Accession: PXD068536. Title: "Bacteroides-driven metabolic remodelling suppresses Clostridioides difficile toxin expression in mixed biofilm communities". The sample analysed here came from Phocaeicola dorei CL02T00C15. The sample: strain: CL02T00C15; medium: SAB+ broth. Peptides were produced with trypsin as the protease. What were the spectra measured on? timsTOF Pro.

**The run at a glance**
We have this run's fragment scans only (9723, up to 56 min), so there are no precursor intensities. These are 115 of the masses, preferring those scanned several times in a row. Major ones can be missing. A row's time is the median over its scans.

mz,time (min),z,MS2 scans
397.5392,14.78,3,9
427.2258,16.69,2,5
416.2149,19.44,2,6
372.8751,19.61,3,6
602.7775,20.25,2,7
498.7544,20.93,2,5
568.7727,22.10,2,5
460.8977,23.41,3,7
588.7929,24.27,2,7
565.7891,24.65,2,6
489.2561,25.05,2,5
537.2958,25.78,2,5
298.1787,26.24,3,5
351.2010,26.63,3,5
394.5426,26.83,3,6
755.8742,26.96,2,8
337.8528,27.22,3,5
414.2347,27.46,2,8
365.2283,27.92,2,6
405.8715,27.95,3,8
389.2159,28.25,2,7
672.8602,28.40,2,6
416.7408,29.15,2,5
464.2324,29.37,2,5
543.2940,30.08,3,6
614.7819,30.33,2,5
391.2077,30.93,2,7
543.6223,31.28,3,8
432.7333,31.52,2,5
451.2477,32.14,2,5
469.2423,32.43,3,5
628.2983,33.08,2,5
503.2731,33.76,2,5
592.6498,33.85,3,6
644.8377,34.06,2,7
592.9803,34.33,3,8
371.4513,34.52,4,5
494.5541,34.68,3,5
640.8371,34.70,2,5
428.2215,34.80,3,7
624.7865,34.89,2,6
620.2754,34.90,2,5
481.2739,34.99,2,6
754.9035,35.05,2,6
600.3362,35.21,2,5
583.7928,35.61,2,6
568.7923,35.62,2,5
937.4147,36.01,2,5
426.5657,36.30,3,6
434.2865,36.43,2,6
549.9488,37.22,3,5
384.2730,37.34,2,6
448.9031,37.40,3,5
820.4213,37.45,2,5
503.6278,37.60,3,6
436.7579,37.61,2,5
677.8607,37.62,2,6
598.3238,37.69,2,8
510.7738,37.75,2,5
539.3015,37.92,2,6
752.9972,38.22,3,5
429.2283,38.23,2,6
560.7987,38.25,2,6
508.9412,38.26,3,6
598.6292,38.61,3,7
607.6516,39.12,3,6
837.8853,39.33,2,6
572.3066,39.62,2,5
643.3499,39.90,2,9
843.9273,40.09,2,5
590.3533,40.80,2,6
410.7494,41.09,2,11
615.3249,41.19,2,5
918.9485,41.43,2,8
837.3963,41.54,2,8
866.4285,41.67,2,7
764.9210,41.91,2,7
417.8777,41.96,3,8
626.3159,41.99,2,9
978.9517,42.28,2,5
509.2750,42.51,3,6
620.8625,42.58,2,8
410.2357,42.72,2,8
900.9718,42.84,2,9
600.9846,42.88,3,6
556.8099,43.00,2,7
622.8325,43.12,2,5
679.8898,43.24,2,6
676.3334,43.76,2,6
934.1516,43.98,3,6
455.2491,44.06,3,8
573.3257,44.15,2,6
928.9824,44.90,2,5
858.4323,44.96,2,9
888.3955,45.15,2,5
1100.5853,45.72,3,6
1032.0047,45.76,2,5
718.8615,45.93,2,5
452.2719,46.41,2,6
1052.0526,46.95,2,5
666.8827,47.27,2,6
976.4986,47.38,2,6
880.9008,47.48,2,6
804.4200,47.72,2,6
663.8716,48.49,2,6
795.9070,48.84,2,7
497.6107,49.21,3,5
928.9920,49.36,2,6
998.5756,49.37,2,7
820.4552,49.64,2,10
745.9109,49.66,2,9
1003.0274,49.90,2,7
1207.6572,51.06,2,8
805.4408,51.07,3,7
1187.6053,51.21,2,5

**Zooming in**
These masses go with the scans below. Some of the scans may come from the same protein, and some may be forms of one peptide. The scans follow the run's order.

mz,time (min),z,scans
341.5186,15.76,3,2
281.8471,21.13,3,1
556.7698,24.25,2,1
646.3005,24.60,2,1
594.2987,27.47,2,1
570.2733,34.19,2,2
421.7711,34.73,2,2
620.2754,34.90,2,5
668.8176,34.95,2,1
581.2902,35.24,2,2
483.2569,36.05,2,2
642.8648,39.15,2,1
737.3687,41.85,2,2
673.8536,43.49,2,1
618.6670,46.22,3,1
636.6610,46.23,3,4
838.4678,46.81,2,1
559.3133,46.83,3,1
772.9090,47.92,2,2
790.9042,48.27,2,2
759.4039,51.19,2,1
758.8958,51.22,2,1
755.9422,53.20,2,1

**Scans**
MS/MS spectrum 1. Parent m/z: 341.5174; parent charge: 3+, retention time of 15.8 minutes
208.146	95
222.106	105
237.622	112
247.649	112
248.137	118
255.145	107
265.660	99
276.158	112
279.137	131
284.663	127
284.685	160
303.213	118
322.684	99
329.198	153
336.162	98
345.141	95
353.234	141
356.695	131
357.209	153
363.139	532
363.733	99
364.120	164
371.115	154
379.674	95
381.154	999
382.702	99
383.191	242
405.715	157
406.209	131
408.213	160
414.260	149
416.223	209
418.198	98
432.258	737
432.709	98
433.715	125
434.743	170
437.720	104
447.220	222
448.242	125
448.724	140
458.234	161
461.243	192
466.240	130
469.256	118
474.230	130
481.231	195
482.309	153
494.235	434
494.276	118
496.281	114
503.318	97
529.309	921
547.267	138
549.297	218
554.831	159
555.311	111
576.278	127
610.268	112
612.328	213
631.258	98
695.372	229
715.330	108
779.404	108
Rank 1: HNELPEKR, fairly confident, 85%
Protein: Insulinase family protein (E1I98_02355, A0A4R4GF70)
Identified fragments: y2 at 303.213; b3-H2O at 363.139; b3-NH3 at 364.120; b3 at 381.154; y3 at 432.258; a4 at 466.240; b4 at 494.235; y4 at 529.309

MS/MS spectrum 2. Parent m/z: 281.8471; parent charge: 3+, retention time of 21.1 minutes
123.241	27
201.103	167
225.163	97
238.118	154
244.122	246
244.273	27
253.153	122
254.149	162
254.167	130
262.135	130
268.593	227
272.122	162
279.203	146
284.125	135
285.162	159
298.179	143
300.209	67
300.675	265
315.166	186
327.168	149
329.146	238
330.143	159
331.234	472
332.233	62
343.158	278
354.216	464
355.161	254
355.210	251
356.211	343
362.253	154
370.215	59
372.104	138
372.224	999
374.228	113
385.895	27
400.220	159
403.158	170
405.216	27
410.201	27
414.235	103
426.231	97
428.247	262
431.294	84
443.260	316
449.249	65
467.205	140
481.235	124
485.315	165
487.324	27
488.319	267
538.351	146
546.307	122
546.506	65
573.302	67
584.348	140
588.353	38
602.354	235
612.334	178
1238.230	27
Rank 1: no reliable match

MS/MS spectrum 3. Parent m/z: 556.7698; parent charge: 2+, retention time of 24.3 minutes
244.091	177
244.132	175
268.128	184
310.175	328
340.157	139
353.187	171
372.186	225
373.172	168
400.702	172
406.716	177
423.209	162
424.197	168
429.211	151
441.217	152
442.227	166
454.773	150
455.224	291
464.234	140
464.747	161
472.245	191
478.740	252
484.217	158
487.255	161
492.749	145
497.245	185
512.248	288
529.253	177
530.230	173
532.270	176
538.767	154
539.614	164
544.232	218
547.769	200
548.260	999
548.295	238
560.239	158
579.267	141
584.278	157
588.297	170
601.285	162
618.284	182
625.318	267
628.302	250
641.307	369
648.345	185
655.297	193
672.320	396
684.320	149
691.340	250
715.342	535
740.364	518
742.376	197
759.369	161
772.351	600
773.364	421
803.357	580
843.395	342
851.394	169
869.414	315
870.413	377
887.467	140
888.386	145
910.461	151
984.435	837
Rank 1: KDEVEAMYK, confident, 99%
Protein: Biotin/lipoyl-binding protein (FSA04_10200, A0A5C6L4T8)
Identified fragments: b2 at 244.132; y2 at 310.175; b3 at 373.172; y3-H2O at 423.209; y3-NH3 at 424.197; y3 at 441.217; b4 at 472.245; y8-NH3^2 at 484.217; y4 at 512.248; precursor-H2O^2 at 547.769; precursor-NH3^2 at 548.260; b5 at 601.285; y5 at 641.307; b6-NH3 at 655.297; b6 at 672.320; y6 at 740.364; b7 at 803.357; y7-H2O at 851.394; y7 at 869.414; y8 at 984.435

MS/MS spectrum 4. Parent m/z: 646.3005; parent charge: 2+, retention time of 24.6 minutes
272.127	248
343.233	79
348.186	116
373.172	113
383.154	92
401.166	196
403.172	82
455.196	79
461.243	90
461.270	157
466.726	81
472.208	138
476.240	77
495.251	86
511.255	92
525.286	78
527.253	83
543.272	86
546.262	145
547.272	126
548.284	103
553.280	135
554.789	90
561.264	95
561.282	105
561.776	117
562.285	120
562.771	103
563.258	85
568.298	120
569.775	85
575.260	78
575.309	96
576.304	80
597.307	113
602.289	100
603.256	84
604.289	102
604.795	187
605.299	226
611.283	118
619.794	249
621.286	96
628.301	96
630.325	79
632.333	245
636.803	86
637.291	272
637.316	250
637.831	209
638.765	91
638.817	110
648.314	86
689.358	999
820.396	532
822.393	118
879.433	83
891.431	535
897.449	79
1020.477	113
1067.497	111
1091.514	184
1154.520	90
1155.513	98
Rank 1: AEAEAMGGNLSGGK, confident, 99%
Protein: RagB/SusD family nutrient uptake outer membrane protein (F2Z07_07120, A0A6L3J5M7)
Identified fragments: b3 at 272.127; y4 at 348.186; a4 at 373.172; b4-H2O at 383.154; b4 at 401.166; y5 at 461.270; b5 at 472.208; y12^2 at 546.262; y6 at 575.309; y7 at 632.333; precursor-H2O^2 at 637.291; y8 at 689.358; y9 at 820.396; y10 at 891.431; y11 at 1020.477; y12 at 1091.514

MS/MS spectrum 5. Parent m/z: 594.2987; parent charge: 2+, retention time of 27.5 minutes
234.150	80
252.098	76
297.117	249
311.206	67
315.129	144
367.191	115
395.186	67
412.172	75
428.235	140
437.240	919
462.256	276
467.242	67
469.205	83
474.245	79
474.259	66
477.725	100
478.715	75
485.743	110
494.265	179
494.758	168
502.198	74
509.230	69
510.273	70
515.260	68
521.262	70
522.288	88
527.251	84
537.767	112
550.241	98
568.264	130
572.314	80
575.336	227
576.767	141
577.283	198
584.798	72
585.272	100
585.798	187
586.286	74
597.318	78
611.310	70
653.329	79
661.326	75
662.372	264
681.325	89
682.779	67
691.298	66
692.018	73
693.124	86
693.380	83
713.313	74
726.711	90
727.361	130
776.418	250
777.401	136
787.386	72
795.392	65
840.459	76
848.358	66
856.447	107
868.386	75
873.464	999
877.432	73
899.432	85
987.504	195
Rank 1: EANPNSIDLSK, confident, 99%
Protein: DUF4876 domain-containing protein (F2Y51_02705, A0A4Q5HZ18)
Identified fragments: b3-H2O at 297.117; b3 at 315.129; y8-H2O^2 at 428.235; y8^2 at 437.240; y4 at 462.256; y9-NH3^2 at 485.743; y9^2 at 494.265; y10-NH3^2 at 521.262; y5 at 575.336; y6 at 662.372; y7 at 776.418; y8-NH3 at 856.447; y8 at 873.464; y9 at 987.504

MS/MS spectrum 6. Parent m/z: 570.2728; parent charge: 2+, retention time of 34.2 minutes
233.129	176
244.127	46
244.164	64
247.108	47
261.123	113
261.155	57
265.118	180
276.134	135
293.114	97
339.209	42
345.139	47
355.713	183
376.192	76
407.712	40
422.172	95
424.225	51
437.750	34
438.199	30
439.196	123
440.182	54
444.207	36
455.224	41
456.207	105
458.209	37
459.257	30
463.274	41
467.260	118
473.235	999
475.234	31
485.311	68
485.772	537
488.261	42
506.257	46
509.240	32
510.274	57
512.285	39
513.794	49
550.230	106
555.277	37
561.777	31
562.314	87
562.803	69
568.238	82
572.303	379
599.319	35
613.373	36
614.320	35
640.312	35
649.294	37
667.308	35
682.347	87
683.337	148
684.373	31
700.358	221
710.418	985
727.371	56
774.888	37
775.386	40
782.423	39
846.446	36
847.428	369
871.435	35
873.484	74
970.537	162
Rank 1: EYFQVPDNK, confident, 99%
Protein: Insulinase family protein (E1I98_02355, A0A4R4GF70)
Identified fragments: y2-NH3 at 244.127; y2 at 261.155; a2 at 265.118; int FQ at 276.134; b2 at 293.114; b3-H2O at 422.172; y7^2 at 424.225; int YFQ at 439.196; b3 at 440.182; y4-H2O at 455.224; y4-NH3 at 456.207; y4 at 473.235; b4-H2O at 550.230; y5-NH3 at 555.277; b4 at 568.238; y5 at 572.303; b5-H2O at 649.294; b5 at 667.308; y6-H2O at 682.347; y6-NH3 at 683.337; y6 at 700.358; y7 at 847.428

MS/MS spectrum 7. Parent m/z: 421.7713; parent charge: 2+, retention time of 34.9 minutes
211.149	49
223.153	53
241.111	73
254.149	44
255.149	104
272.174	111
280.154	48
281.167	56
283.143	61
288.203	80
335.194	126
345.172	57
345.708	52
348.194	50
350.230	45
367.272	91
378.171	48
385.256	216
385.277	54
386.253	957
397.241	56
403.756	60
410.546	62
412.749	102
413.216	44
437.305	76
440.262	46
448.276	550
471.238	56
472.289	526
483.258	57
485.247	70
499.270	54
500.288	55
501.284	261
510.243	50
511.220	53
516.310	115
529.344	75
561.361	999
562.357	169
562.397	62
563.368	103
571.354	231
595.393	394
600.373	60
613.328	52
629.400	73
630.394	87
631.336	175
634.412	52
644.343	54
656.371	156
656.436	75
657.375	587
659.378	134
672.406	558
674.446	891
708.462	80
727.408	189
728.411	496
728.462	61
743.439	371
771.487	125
Rank 1: no confident match

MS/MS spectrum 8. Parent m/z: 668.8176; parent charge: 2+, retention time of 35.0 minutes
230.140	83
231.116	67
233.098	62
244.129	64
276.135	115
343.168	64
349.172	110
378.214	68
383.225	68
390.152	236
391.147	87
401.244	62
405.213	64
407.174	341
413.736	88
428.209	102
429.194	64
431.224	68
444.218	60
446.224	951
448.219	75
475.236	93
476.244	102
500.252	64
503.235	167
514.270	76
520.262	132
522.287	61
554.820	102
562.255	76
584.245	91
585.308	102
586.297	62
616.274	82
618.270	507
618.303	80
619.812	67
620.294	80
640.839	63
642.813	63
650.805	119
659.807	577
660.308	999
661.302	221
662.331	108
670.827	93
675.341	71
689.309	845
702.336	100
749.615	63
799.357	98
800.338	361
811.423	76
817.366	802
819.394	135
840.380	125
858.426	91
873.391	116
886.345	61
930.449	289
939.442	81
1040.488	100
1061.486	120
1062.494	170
Rank 1: QFMIQAGDPDSK, confident, 99%
Protein: Peptidyl-prolyl cis-trans isomerase (GKD17_18320, A0A858XRP6)
Identified fragments: b2 at 276.135; y3 at 349.172; b3-NH3 at 390.152; b3 at 407.174; y4-H2O at 428.209; y4-NH3 at 429.194; y4 at 446.224; b4-NH3 at 503.235; b4 at 520.262; y6 at 618.270; precursor-H2O^2 at 659.807; precursor-NH3^2 at 660.308; y7 at 689.309; b6-NH3 at 702.336; y8-H2O at 799.357; y8-NH3 at 800.338; y8 at 817.366; b8-H2O at 873.391; y9 at 930.449; y10 at 1061.486

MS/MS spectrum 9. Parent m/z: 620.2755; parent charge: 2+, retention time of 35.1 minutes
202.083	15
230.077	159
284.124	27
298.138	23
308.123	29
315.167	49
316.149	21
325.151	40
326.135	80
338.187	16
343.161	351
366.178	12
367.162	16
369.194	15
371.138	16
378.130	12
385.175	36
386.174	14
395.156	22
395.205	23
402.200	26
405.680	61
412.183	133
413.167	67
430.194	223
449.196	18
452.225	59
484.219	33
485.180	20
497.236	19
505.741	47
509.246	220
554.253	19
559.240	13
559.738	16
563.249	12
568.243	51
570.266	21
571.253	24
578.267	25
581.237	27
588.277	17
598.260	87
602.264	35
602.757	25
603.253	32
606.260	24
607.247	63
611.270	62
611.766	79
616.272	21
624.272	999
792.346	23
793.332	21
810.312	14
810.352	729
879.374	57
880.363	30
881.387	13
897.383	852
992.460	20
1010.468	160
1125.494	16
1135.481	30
Rank 1: no reliable match

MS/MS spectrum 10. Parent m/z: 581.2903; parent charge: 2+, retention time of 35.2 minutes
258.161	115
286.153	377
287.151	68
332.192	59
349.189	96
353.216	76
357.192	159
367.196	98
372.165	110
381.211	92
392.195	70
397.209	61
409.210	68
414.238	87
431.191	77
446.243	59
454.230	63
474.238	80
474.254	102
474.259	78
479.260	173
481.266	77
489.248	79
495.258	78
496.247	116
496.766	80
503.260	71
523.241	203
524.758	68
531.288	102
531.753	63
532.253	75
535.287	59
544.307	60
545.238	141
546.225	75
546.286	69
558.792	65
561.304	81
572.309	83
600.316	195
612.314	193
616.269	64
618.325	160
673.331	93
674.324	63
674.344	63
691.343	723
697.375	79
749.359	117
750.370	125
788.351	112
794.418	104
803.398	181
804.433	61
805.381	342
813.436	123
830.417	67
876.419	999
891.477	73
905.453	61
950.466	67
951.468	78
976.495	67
Rank 1: VWANPDFANK, confident, 99%
Protein: UDP-glucose 4-epimerase (galE, A0A5C6KWG7)
Identified fragments: a2 at 258.161; b2 at 286.153; y3 at 332.192; b3 at 357.192; int WAN at 372.165; int PDFA at 431.191; y4 at 479.260; y9-NH3^2 at 523.241; y9^2 at 531.753; y9^2+i at 532.253; int PDFAN at 545.238; y6-H2O at 673.331; y6 at 691.343; y7-NH3 at 788.351; y7 at 805.381; y8 at 876.419

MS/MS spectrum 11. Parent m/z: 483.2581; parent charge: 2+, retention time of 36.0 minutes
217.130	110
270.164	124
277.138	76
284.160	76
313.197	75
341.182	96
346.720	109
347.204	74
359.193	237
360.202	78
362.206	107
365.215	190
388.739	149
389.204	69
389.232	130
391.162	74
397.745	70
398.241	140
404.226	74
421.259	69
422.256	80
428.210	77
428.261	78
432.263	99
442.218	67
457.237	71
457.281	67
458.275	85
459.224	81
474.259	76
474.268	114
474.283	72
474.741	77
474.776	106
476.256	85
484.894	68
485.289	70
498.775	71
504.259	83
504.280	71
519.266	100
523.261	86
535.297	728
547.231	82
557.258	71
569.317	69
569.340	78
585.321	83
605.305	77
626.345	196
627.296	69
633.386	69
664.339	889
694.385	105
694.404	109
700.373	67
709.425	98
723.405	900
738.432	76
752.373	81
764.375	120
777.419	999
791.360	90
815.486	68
Rank 1: STLENFVR, fairly confident, 95%
Protein: RagB/SusD family nutrient uptake outer membrane protein (F2Z07_07120, A0A6L3J5M7)
Identified fragments: b3-H2O at 284.160; int ENF at 391.162; y3-NH3 at 404.226; y3 at 421.259; precursor-H2O^2 at 474.259; precursor-NH3^2 at 474.741; y4 at 535.297; y5 at 664.339; y6 at 777.419

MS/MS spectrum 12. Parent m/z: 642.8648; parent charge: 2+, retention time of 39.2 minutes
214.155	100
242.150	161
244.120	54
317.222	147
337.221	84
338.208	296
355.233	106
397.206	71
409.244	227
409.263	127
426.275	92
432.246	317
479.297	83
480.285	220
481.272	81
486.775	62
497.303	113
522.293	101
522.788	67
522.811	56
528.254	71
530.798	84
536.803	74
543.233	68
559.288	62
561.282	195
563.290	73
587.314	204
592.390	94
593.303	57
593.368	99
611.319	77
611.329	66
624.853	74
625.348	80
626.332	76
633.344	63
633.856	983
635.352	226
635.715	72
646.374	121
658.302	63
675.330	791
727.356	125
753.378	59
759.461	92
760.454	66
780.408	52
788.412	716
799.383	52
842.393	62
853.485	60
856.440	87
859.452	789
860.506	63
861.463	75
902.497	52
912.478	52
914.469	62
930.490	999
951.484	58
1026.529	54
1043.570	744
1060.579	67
Rank 1: QIIAALNEN[Deamidated]GIK, confident, 99%
Protein: GGGtGRT protein (CE91St7_28110, A0A076J6W1)
Identified fragments: a2 at 214.155; b2 at 242.150; y3 at 317.222; b3-H2O at 337.221; b3-NH3 at 338.208; b3 at 355.233; b4-NH3 at 409.244; b4 at 426.275; y4 at 432.246; b5-H2O at 479.297; b5-NH3 at 480.285; b5 at 497.303; y10^2 at 522.293; y5 at 561.282; b6-H2O at 592.390; b6-NH3 at 593.368; precursor-H2O^2 at 633.856; y6-NH3 at 658.302; y6 at 675.330; y7 at 788.412; b8 at 853.485; y8 at 859.452; y9-H2O at 912.478; y9 at 930.490; b9-NH3 at 951.484; y10-NH3 at 1026.529; y10 at 1043.570

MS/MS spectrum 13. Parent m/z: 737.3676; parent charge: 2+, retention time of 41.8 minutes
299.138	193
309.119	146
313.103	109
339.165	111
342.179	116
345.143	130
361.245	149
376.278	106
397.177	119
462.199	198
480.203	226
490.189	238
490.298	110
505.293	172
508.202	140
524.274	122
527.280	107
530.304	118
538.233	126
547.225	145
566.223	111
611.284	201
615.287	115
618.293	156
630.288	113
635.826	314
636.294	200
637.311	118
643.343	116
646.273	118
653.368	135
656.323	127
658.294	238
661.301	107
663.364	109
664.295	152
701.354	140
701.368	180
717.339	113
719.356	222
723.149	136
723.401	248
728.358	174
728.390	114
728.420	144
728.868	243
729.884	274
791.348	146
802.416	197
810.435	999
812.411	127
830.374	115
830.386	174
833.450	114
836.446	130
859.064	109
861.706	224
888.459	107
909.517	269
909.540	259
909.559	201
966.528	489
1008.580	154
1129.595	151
Rank 1: EGGTYGVSAFGSLTK, confident, 99%
Protein: Insulinase family protein (E1I98_02355, A0A4R4GF70)
Identified fragments: b4 at 345.143; y3 at 361.245; b5-H2O at 490.189; y5 at 505.293; b5 at 508.202; b6-H2O at 547.225; y13-NH3^2 at 635.826; b7-H2O at 646.273; b7 at 664.295; y7 at 723.401; precursor-H2O^2 at 728.358; y8 at 810.435; y9 at 909.517; y10 at 966.528; y11 at 1129.595

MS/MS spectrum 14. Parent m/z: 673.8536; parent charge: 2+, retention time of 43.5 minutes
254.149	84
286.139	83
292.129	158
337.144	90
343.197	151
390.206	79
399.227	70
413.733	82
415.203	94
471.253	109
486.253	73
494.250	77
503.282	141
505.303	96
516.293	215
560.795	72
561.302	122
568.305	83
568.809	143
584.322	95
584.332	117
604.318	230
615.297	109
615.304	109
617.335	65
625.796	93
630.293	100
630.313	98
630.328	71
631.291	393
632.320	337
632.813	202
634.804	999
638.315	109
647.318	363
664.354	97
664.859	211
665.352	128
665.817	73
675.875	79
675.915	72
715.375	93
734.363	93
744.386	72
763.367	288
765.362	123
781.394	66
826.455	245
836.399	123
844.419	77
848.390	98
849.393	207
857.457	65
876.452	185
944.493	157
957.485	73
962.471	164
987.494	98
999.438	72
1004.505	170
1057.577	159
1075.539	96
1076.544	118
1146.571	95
Rank 1: LSAAQLMELENK, confident, 99%
Protein: ornithine aminotransferase (rocD, A0A076IMV9)
Identified fragments: b3-H2O at 254.149; b4 at 343.197; b5 at 471.253; y4-NH3 at 486.253; y8-NH3^2 at 494.250; y4 at 503.282; b6 at 584.332; y5-NH3 at 615.297; y5 at 632.320; b7 at 715.375; y6 at 763.367; b8 at 844.419; y7 at 876.452; y8-NH3 at 987.494; y8 at 1004.505; y9 at 1075.539; y9+i at 1076.544; y10 at 1146.571

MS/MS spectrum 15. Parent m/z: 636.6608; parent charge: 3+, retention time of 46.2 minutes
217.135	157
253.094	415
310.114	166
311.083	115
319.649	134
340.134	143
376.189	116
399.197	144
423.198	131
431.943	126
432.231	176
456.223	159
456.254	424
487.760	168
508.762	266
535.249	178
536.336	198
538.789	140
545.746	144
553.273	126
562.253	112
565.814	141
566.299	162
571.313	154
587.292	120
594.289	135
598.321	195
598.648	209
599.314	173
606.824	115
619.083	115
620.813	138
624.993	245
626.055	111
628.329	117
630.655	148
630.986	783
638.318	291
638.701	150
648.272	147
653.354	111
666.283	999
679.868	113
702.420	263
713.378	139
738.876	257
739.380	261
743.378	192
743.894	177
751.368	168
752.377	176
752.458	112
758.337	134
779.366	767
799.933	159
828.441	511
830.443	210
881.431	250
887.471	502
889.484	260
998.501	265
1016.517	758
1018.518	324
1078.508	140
Rank 1: DHGLENLIEGELRPGMK, confident, 99%
Protein: Orotate phosphoribosyltransferase (pyrE, A0A5C6L1X4)
Identified fragments: b2 at 253.094; b3 at 310.114; b4 at 423.198; y4 at 432.231; int GELR at 456.254; y9^2 at 508.762; precursor-H2O^3 at 630.655; precursor-NH3^3 at 630.986; b6-H2O at 648.272; b6 at 666.283; b13^2 at 738.876; b13^2+i at 739.380; y13^2 at 743.378; a7 at 751.368; b7 at 779.366; y14^2 at 799.933; y15^2 at 828.441; y7 at 830.443; b16^2 at 881.431; y8 at 887.471; y9-H2O at 998.501; y9 at 1016.517; b10 at 1078.508

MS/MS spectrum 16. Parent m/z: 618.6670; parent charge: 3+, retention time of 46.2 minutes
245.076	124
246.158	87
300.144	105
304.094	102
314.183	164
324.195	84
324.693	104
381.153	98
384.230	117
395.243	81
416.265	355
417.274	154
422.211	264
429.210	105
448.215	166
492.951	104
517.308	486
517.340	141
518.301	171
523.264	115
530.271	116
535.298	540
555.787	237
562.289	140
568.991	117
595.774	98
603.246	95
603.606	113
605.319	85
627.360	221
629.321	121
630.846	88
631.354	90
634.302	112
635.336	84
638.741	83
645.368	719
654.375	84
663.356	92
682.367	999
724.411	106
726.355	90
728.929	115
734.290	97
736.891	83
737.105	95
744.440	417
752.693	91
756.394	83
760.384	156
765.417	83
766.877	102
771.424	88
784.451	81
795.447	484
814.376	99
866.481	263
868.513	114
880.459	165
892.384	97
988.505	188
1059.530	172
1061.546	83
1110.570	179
Rank 1: AHNVLFIADEVQTGIAR, confident, 99%
Protein: ornithine aminotransferase (rocD, A0A076IMV9)
Identified fragments: int DE at 245.076; y2 at 246.158; y6-H2O^2 at 314.183; y4 at 416.265; b4 at 422.211; y5 at 517.308; y10^2 at 530.271; b5 at 535.298; b10^2 at 555.787; b11^2 at 605.319; y6-H2O at 627.360; y6 at 645.368; a6 at 654.375; b6 at 682.367; y7 at 744.440; b7 at 795.447; b8 at 866.481; y9 at 988.505; y10 at 1059.530; b10 at 1110.570

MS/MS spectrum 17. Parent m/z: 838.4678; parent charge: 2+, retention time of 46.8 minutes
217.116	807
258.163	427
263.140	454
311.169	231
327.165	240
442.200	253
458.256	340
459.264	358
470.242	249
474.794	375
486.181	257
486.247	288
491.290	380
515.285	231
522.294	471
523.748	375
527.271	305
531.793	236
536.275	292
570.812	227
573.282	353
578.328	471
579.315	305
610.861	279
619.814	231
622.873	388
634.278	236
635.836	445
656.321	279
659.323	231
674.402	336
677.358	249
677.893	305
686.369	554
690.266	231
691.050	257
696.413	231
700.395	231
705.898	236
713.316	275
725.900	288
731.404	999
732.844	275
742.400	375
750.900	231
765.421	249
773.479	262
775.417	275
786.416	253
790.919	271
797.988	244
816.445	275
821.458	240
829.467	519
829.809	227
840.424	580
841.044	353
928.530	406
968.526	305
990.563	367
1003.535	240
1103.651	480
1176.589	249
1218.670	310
Rank 1: ITDKDIQINIFEVK, fairly confident, 90%
Protein: Small ribosomal subunit protein uS3 (rpsC, A0A076J1X4)
Identified fragments: b4 at 458.256; y4 at 522.294; b5 at 573.282; b6 at 686.369; y12^2 at 731.404; b13^2 at 765.421; precursor-H2O^2 at 829.467; y8 at 990.563; y9 at 1103.651; y10 at 1218.670

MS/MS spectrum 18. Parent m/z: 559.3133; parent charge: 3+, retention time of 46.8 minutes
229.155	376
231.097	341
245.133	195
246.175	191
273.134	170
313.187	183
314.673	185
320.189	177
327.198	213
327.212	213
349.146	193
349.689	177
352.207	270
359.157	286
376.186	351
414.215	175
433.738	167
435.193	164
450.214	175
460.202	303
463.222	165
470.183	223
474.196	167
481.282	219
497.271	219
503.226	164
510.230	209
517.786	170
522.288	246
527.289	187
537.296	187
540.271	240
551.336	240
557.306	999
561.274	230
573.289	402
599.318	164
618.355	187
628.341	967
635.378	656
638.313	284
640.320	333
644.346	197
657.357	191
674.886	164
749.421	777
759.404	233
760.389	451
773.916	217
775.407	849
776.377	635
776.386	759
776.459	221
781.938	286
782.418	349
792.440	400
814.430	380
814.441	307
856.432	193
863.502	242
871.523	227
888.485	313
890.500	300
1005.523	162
Rank 1: ITDKDIQINIFEVK, fairly confident, 90%
Protein: Small ribosomal subunit protein uS3 (rpsC, A0A076J1X4)
Identified fragments: y2-NH3 at 229.155; y4 at 522.288; b5 at 573.289; y5-NH3 at 618.355; y5 at 635.378; y6 at 749.421; b7 at 814.430

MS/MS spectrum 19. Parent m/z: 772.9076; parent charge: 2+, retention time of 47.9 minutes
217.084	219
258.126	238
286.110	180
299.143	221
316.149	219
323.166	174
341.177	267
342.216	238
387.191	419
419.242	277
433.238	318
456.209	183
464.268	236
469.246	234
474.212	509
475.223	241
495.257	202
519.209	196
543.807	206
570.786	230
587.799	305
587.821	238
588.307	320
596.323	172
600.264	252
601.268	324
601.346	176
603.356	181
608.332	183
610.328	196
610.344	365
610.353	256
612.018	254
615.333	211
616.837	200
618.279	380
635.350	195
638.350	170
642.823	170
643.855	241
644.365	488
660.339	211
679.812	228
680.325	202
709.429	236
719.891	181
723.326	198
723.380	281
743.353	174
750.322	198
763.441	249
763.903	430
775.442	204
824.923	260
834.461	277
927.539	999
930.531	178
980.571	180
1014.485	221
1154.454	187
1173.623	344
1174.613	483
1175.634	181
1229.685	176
Rank 1: DTVASGSPINAIMLR, confident, 98%
Protein: UDP-glucose 4-epimerase (galE, A0A5C6KWG7)
Identified fragments: b2 at 217.084; b3 at 316.149; b4 at 387.191; y3 at 419.242; b5-H2O at 456.209; y8^2 at 464.268; b5 at 474.212; b7-H2O at 600.264; y5 at 603.356; y12^2 at 615.333; b7 at 618.279; precursor-H2O^2 at 763.903; y8 at 927.539; y12 at 1229.685

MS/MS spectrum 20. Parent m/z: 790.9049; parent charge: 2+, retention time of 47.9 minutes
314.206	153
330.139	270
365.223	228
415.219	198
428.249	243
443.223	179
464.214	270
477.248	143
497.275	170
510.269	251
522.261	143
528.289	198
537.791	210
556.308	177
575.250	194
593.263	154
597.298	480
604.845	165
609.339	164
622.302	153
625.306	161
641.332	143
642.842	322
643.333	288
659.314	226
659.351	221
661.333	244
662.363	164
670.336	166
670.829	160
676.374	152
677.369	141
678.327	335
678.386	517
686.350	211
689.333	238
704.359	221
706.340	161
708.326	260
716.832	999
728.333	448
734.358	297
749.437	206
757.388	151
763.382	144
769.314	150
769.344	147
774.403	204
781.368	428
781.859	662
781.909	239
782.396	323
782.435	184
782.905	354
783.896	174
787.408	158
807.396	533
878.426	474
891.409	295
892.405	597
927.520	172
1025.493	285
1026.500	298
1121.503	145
Rank 1: ILSNQFATLEDMAK, confident, 99%
Protein: Multifunctional fusion protein (lpxC, A0AA95HRI8)
Identified fragments: b3 at 314.206; int SNQ at 330.139; int ATLE at 415.219; b4 at 428.249; int LSNQ at 443.223; y4 at 464.214; b5 at 556.308; y5-H2O at 575.250; y5 at 593.263; b6-NH3 at 686.350; y6 at 706.340; y13^2 at 734.358; b7-NH3 at 757.388; b7 at 774.403; precursor-NH3^2 at 782.396; y7 at 807.396; y8 at 878.426; y9 at 1025.493; y9+i at 1026.500

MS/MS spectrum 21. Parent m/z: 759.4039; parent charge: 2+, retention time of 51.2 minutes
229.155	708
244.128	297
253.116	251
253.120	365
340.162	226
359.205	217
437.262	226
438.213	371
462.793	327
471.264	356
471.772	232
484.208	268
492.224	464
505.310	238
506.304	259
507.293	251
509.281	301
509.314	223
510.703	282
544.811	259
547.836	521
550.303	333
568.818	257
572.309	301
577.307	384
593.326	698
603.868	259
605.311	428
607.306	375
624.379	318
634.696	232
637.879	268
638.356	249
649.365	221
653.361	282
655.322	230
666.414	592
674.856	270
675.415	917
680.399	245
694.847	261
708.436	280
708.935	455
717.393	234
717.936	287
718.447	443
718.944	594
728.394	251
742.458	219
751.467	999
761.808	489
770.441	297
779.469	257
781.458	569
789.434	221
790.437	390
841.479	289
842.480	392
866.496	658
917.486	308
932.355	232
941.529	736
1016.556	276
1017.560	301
Rank 1: GTVNEVQALLMDAR at M+1, leaning, 65%
Protein: Biotin/lipoyl-binding protein (FSA04_10200, A0A5C6L4T8), if the peptide is right
Identified fragments: b5-NH3 at 484.208; y4 at 492.224; y5 at 605.311; y7 at 789.434; y7+i at 790.437; y8 at 917.486; y9 at 1016.556; y9+i at 1017.560

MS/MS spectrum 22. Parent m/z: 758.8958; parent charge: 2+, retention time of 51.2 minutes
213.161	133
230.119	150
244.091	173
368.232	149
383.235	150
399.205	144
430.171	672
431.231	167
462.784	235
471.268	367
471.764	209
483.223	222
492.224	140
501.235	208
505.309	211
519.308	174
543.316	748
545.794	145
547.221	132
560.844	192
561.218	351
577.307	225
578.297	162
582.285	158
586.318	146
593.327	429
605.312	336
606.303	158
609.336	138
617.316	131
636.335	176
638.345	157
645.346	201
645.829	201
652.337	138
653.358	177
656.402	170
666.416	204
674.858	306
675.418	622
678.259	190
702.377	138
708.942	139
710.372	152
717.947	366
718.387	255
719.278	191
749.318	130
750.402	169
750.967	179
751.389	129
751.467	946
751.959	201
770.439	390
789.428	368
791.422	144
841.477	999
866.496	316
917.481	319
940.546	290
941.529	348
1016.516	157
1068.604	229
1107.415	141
Rank 1: GTVNEVQALLMDAR, fairly confident, 90%
Protein: Biotin/lipoyl-binding protein (FSA04_10200, A0A5C6L4T8)
Identified fragments: b5-H2O at 483.223; y4 at 492.224; b5 at 501.235; b6-H2O at 582.285; y5 at 605.312; y6 at 718.387; y7 at 789.428; y8 at 917.481
Likely also present: NEWMGTSWDVQVANLPEAVK, 3+, precursor 758.70. Ions: b2 at 244.091; b3 at 430.171; y5 at 543.316; y6 at 656.402; b6 at 719.278; y7 at 770.439; y8 at 841.477; y9 at 940.546; y10 at 1068.604; b9 at 1107.415

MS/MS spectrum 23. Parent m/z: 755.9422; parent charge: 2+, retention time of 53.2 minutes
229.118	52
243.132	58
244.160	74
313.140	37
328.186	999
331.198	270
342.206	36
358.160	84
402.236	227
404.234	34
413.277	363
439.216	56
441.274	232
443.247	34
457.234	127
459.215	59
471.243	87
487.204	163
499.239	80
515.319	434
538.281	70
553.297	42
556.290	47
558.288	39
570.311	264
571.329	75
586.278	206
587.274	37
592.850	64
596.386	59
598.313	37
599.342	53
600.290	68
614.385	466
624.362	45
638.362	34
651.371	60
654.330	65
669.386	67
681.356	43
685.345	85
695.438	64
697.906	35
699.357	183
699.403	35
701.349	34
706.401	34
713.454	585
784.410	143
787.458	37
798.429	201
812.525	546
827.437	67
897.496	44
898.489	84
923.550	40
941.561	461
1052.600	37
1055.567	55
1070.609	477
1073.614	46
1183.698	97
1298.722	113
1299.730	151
Rank 1: VIDIEEVVVIASPK, confident, 99%
Protein: TonB-dependent receptor (FSA04_19780, A0A5C6KU67)
Identified fragments: int ID at 229.118; int IE at 243.132; b3 at 328.186; y3 at 331.198; int DIE at 358.160; y4 at 402.236; a4 at 413.277; b4 at 441.274; int IDIE at 471.243; int DIEE at 487.204; y5 at 515.319; b5 at 570.311; y6-H2O at 596.386; y6 at 614.385; b6-H2O at 681.356; y7-H2O at 695.438; b6 at 699.357; y13^2 at 706.401; y7 at 713.454; b7 at 798.429; y8 at 812.525; b8 at 897.496; y9-H2O at 923.550; y9 at 941.561; y10-H2O at 1052.600; y10 at 1070.609; y11 at 1183.698; y12 at 1298.722; y12+i at 1299.730

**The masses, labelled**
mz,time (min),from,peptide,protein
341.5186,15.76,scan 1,HNELPEKR,Insulinase family protein (A0A4R4GF70)
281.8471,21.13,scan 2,unknown,-
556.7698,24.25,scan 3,KDEVEAMYK,Biotin/lipoyl-binding protein (A0A5C6L4T8)
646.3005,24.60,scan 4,AEAEAMGGNLSGGK,RagB/SusD family nutrient uptake outer membrane protein (A0A6L3J5M7)
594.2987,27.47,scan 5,EANPNSIDLSK,DUF4876 domain-containing protein (A0A4Q5HZ18)
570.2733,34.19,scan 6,EYFQVPDNK,Insulinase family protein (A0A4R4GF70)
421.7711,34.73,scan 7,unknown,-
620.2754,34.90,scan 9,unknown,-
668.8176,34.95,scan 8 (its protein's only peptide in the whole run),QFMIQAGDPDSK,Peptidyl-prolyl cis-trans isomerase (A0A858XRP6) (rests on one peptide)
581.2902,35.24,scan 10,VWANPDFANK,galE
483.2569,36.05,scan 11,STLENFVR,RagB/SusD family nutrient uptake outer membrane protein (A0A6L3J5M7)
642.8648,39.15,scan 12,QIIAALNEN[Deamidated]GIK,GGGtGRT protein (A0A076J6W1)
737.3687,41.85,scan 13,EGGTYGVSAFGSLTK,Insulinase family protein (A0A4R4GF70)
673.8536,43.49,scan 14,LSAAQLMELENK,rocD
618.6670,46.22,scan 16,AHNVLFIADEVQTGIAR,rocD
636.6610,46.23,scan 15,DHGLENLIEGELRPGMK,pyrE
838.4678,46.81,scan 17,ITDKDIQINIFEVK,rpsC
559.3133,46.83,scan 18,ITDKDIQINIFEVK,rpsC
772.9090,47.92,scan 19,DTVASGSPINAIMLR,galE
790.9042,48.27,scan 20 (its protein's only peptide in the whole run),ILSNQFATLEDMAK,lpxC (rests on one peptide)
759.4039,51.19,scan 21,GTVNEVQALLMDAR at M+1 (uncertain),"Biotin/lipoyl-binding protein (A0A5C6L4T8), if the peptide is right"
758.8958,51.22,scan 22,GTVNEVQALLMDAR,Biotin/lipoyl-binding protein (A0A5C6L4T8)
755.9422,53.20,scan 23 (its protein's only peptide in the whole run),VIDIEEVVVIASPK,TonB-dependent receptor (A0A5C6KU67) (rests on one peptide)

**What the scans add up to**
- Scans 1, 6 and 13: 3 peptides of Insulinase family protein (E1I98_02355, A0A4R4GF70). These scans cover residues 51-58, 261-269 and 807-821 of its 939 residues.
- Scans 3 and 22: 2 peptides of Biotin/lipoyl-binding protein (FSA04_10200, A0A5C6L4T8). These scans cover residues 149-157 and 194-207 of its 331 residues. Scan 21 may belong here too.
- Scans 4 and 11: 2 peptides of RagB/SusD family nutrient uptake outer membrane protein (F2Z07_07120, A0A6L3J5M7). These scans cover residues 410-431 of its 528 residues.
- Scans 10 and 19: 2 peptides of UDP-glucose 4-epimerase (galE, A0A5C6KWG7). These scans cover residues 165-179 and 305-314 of its 344 residues.
- Scans 14 and 16: 2 peptides of ornithine aminotransferase (rocD, A0A076IMV9). These scans cover residues 5-16 and 223-239 of its 411 residues.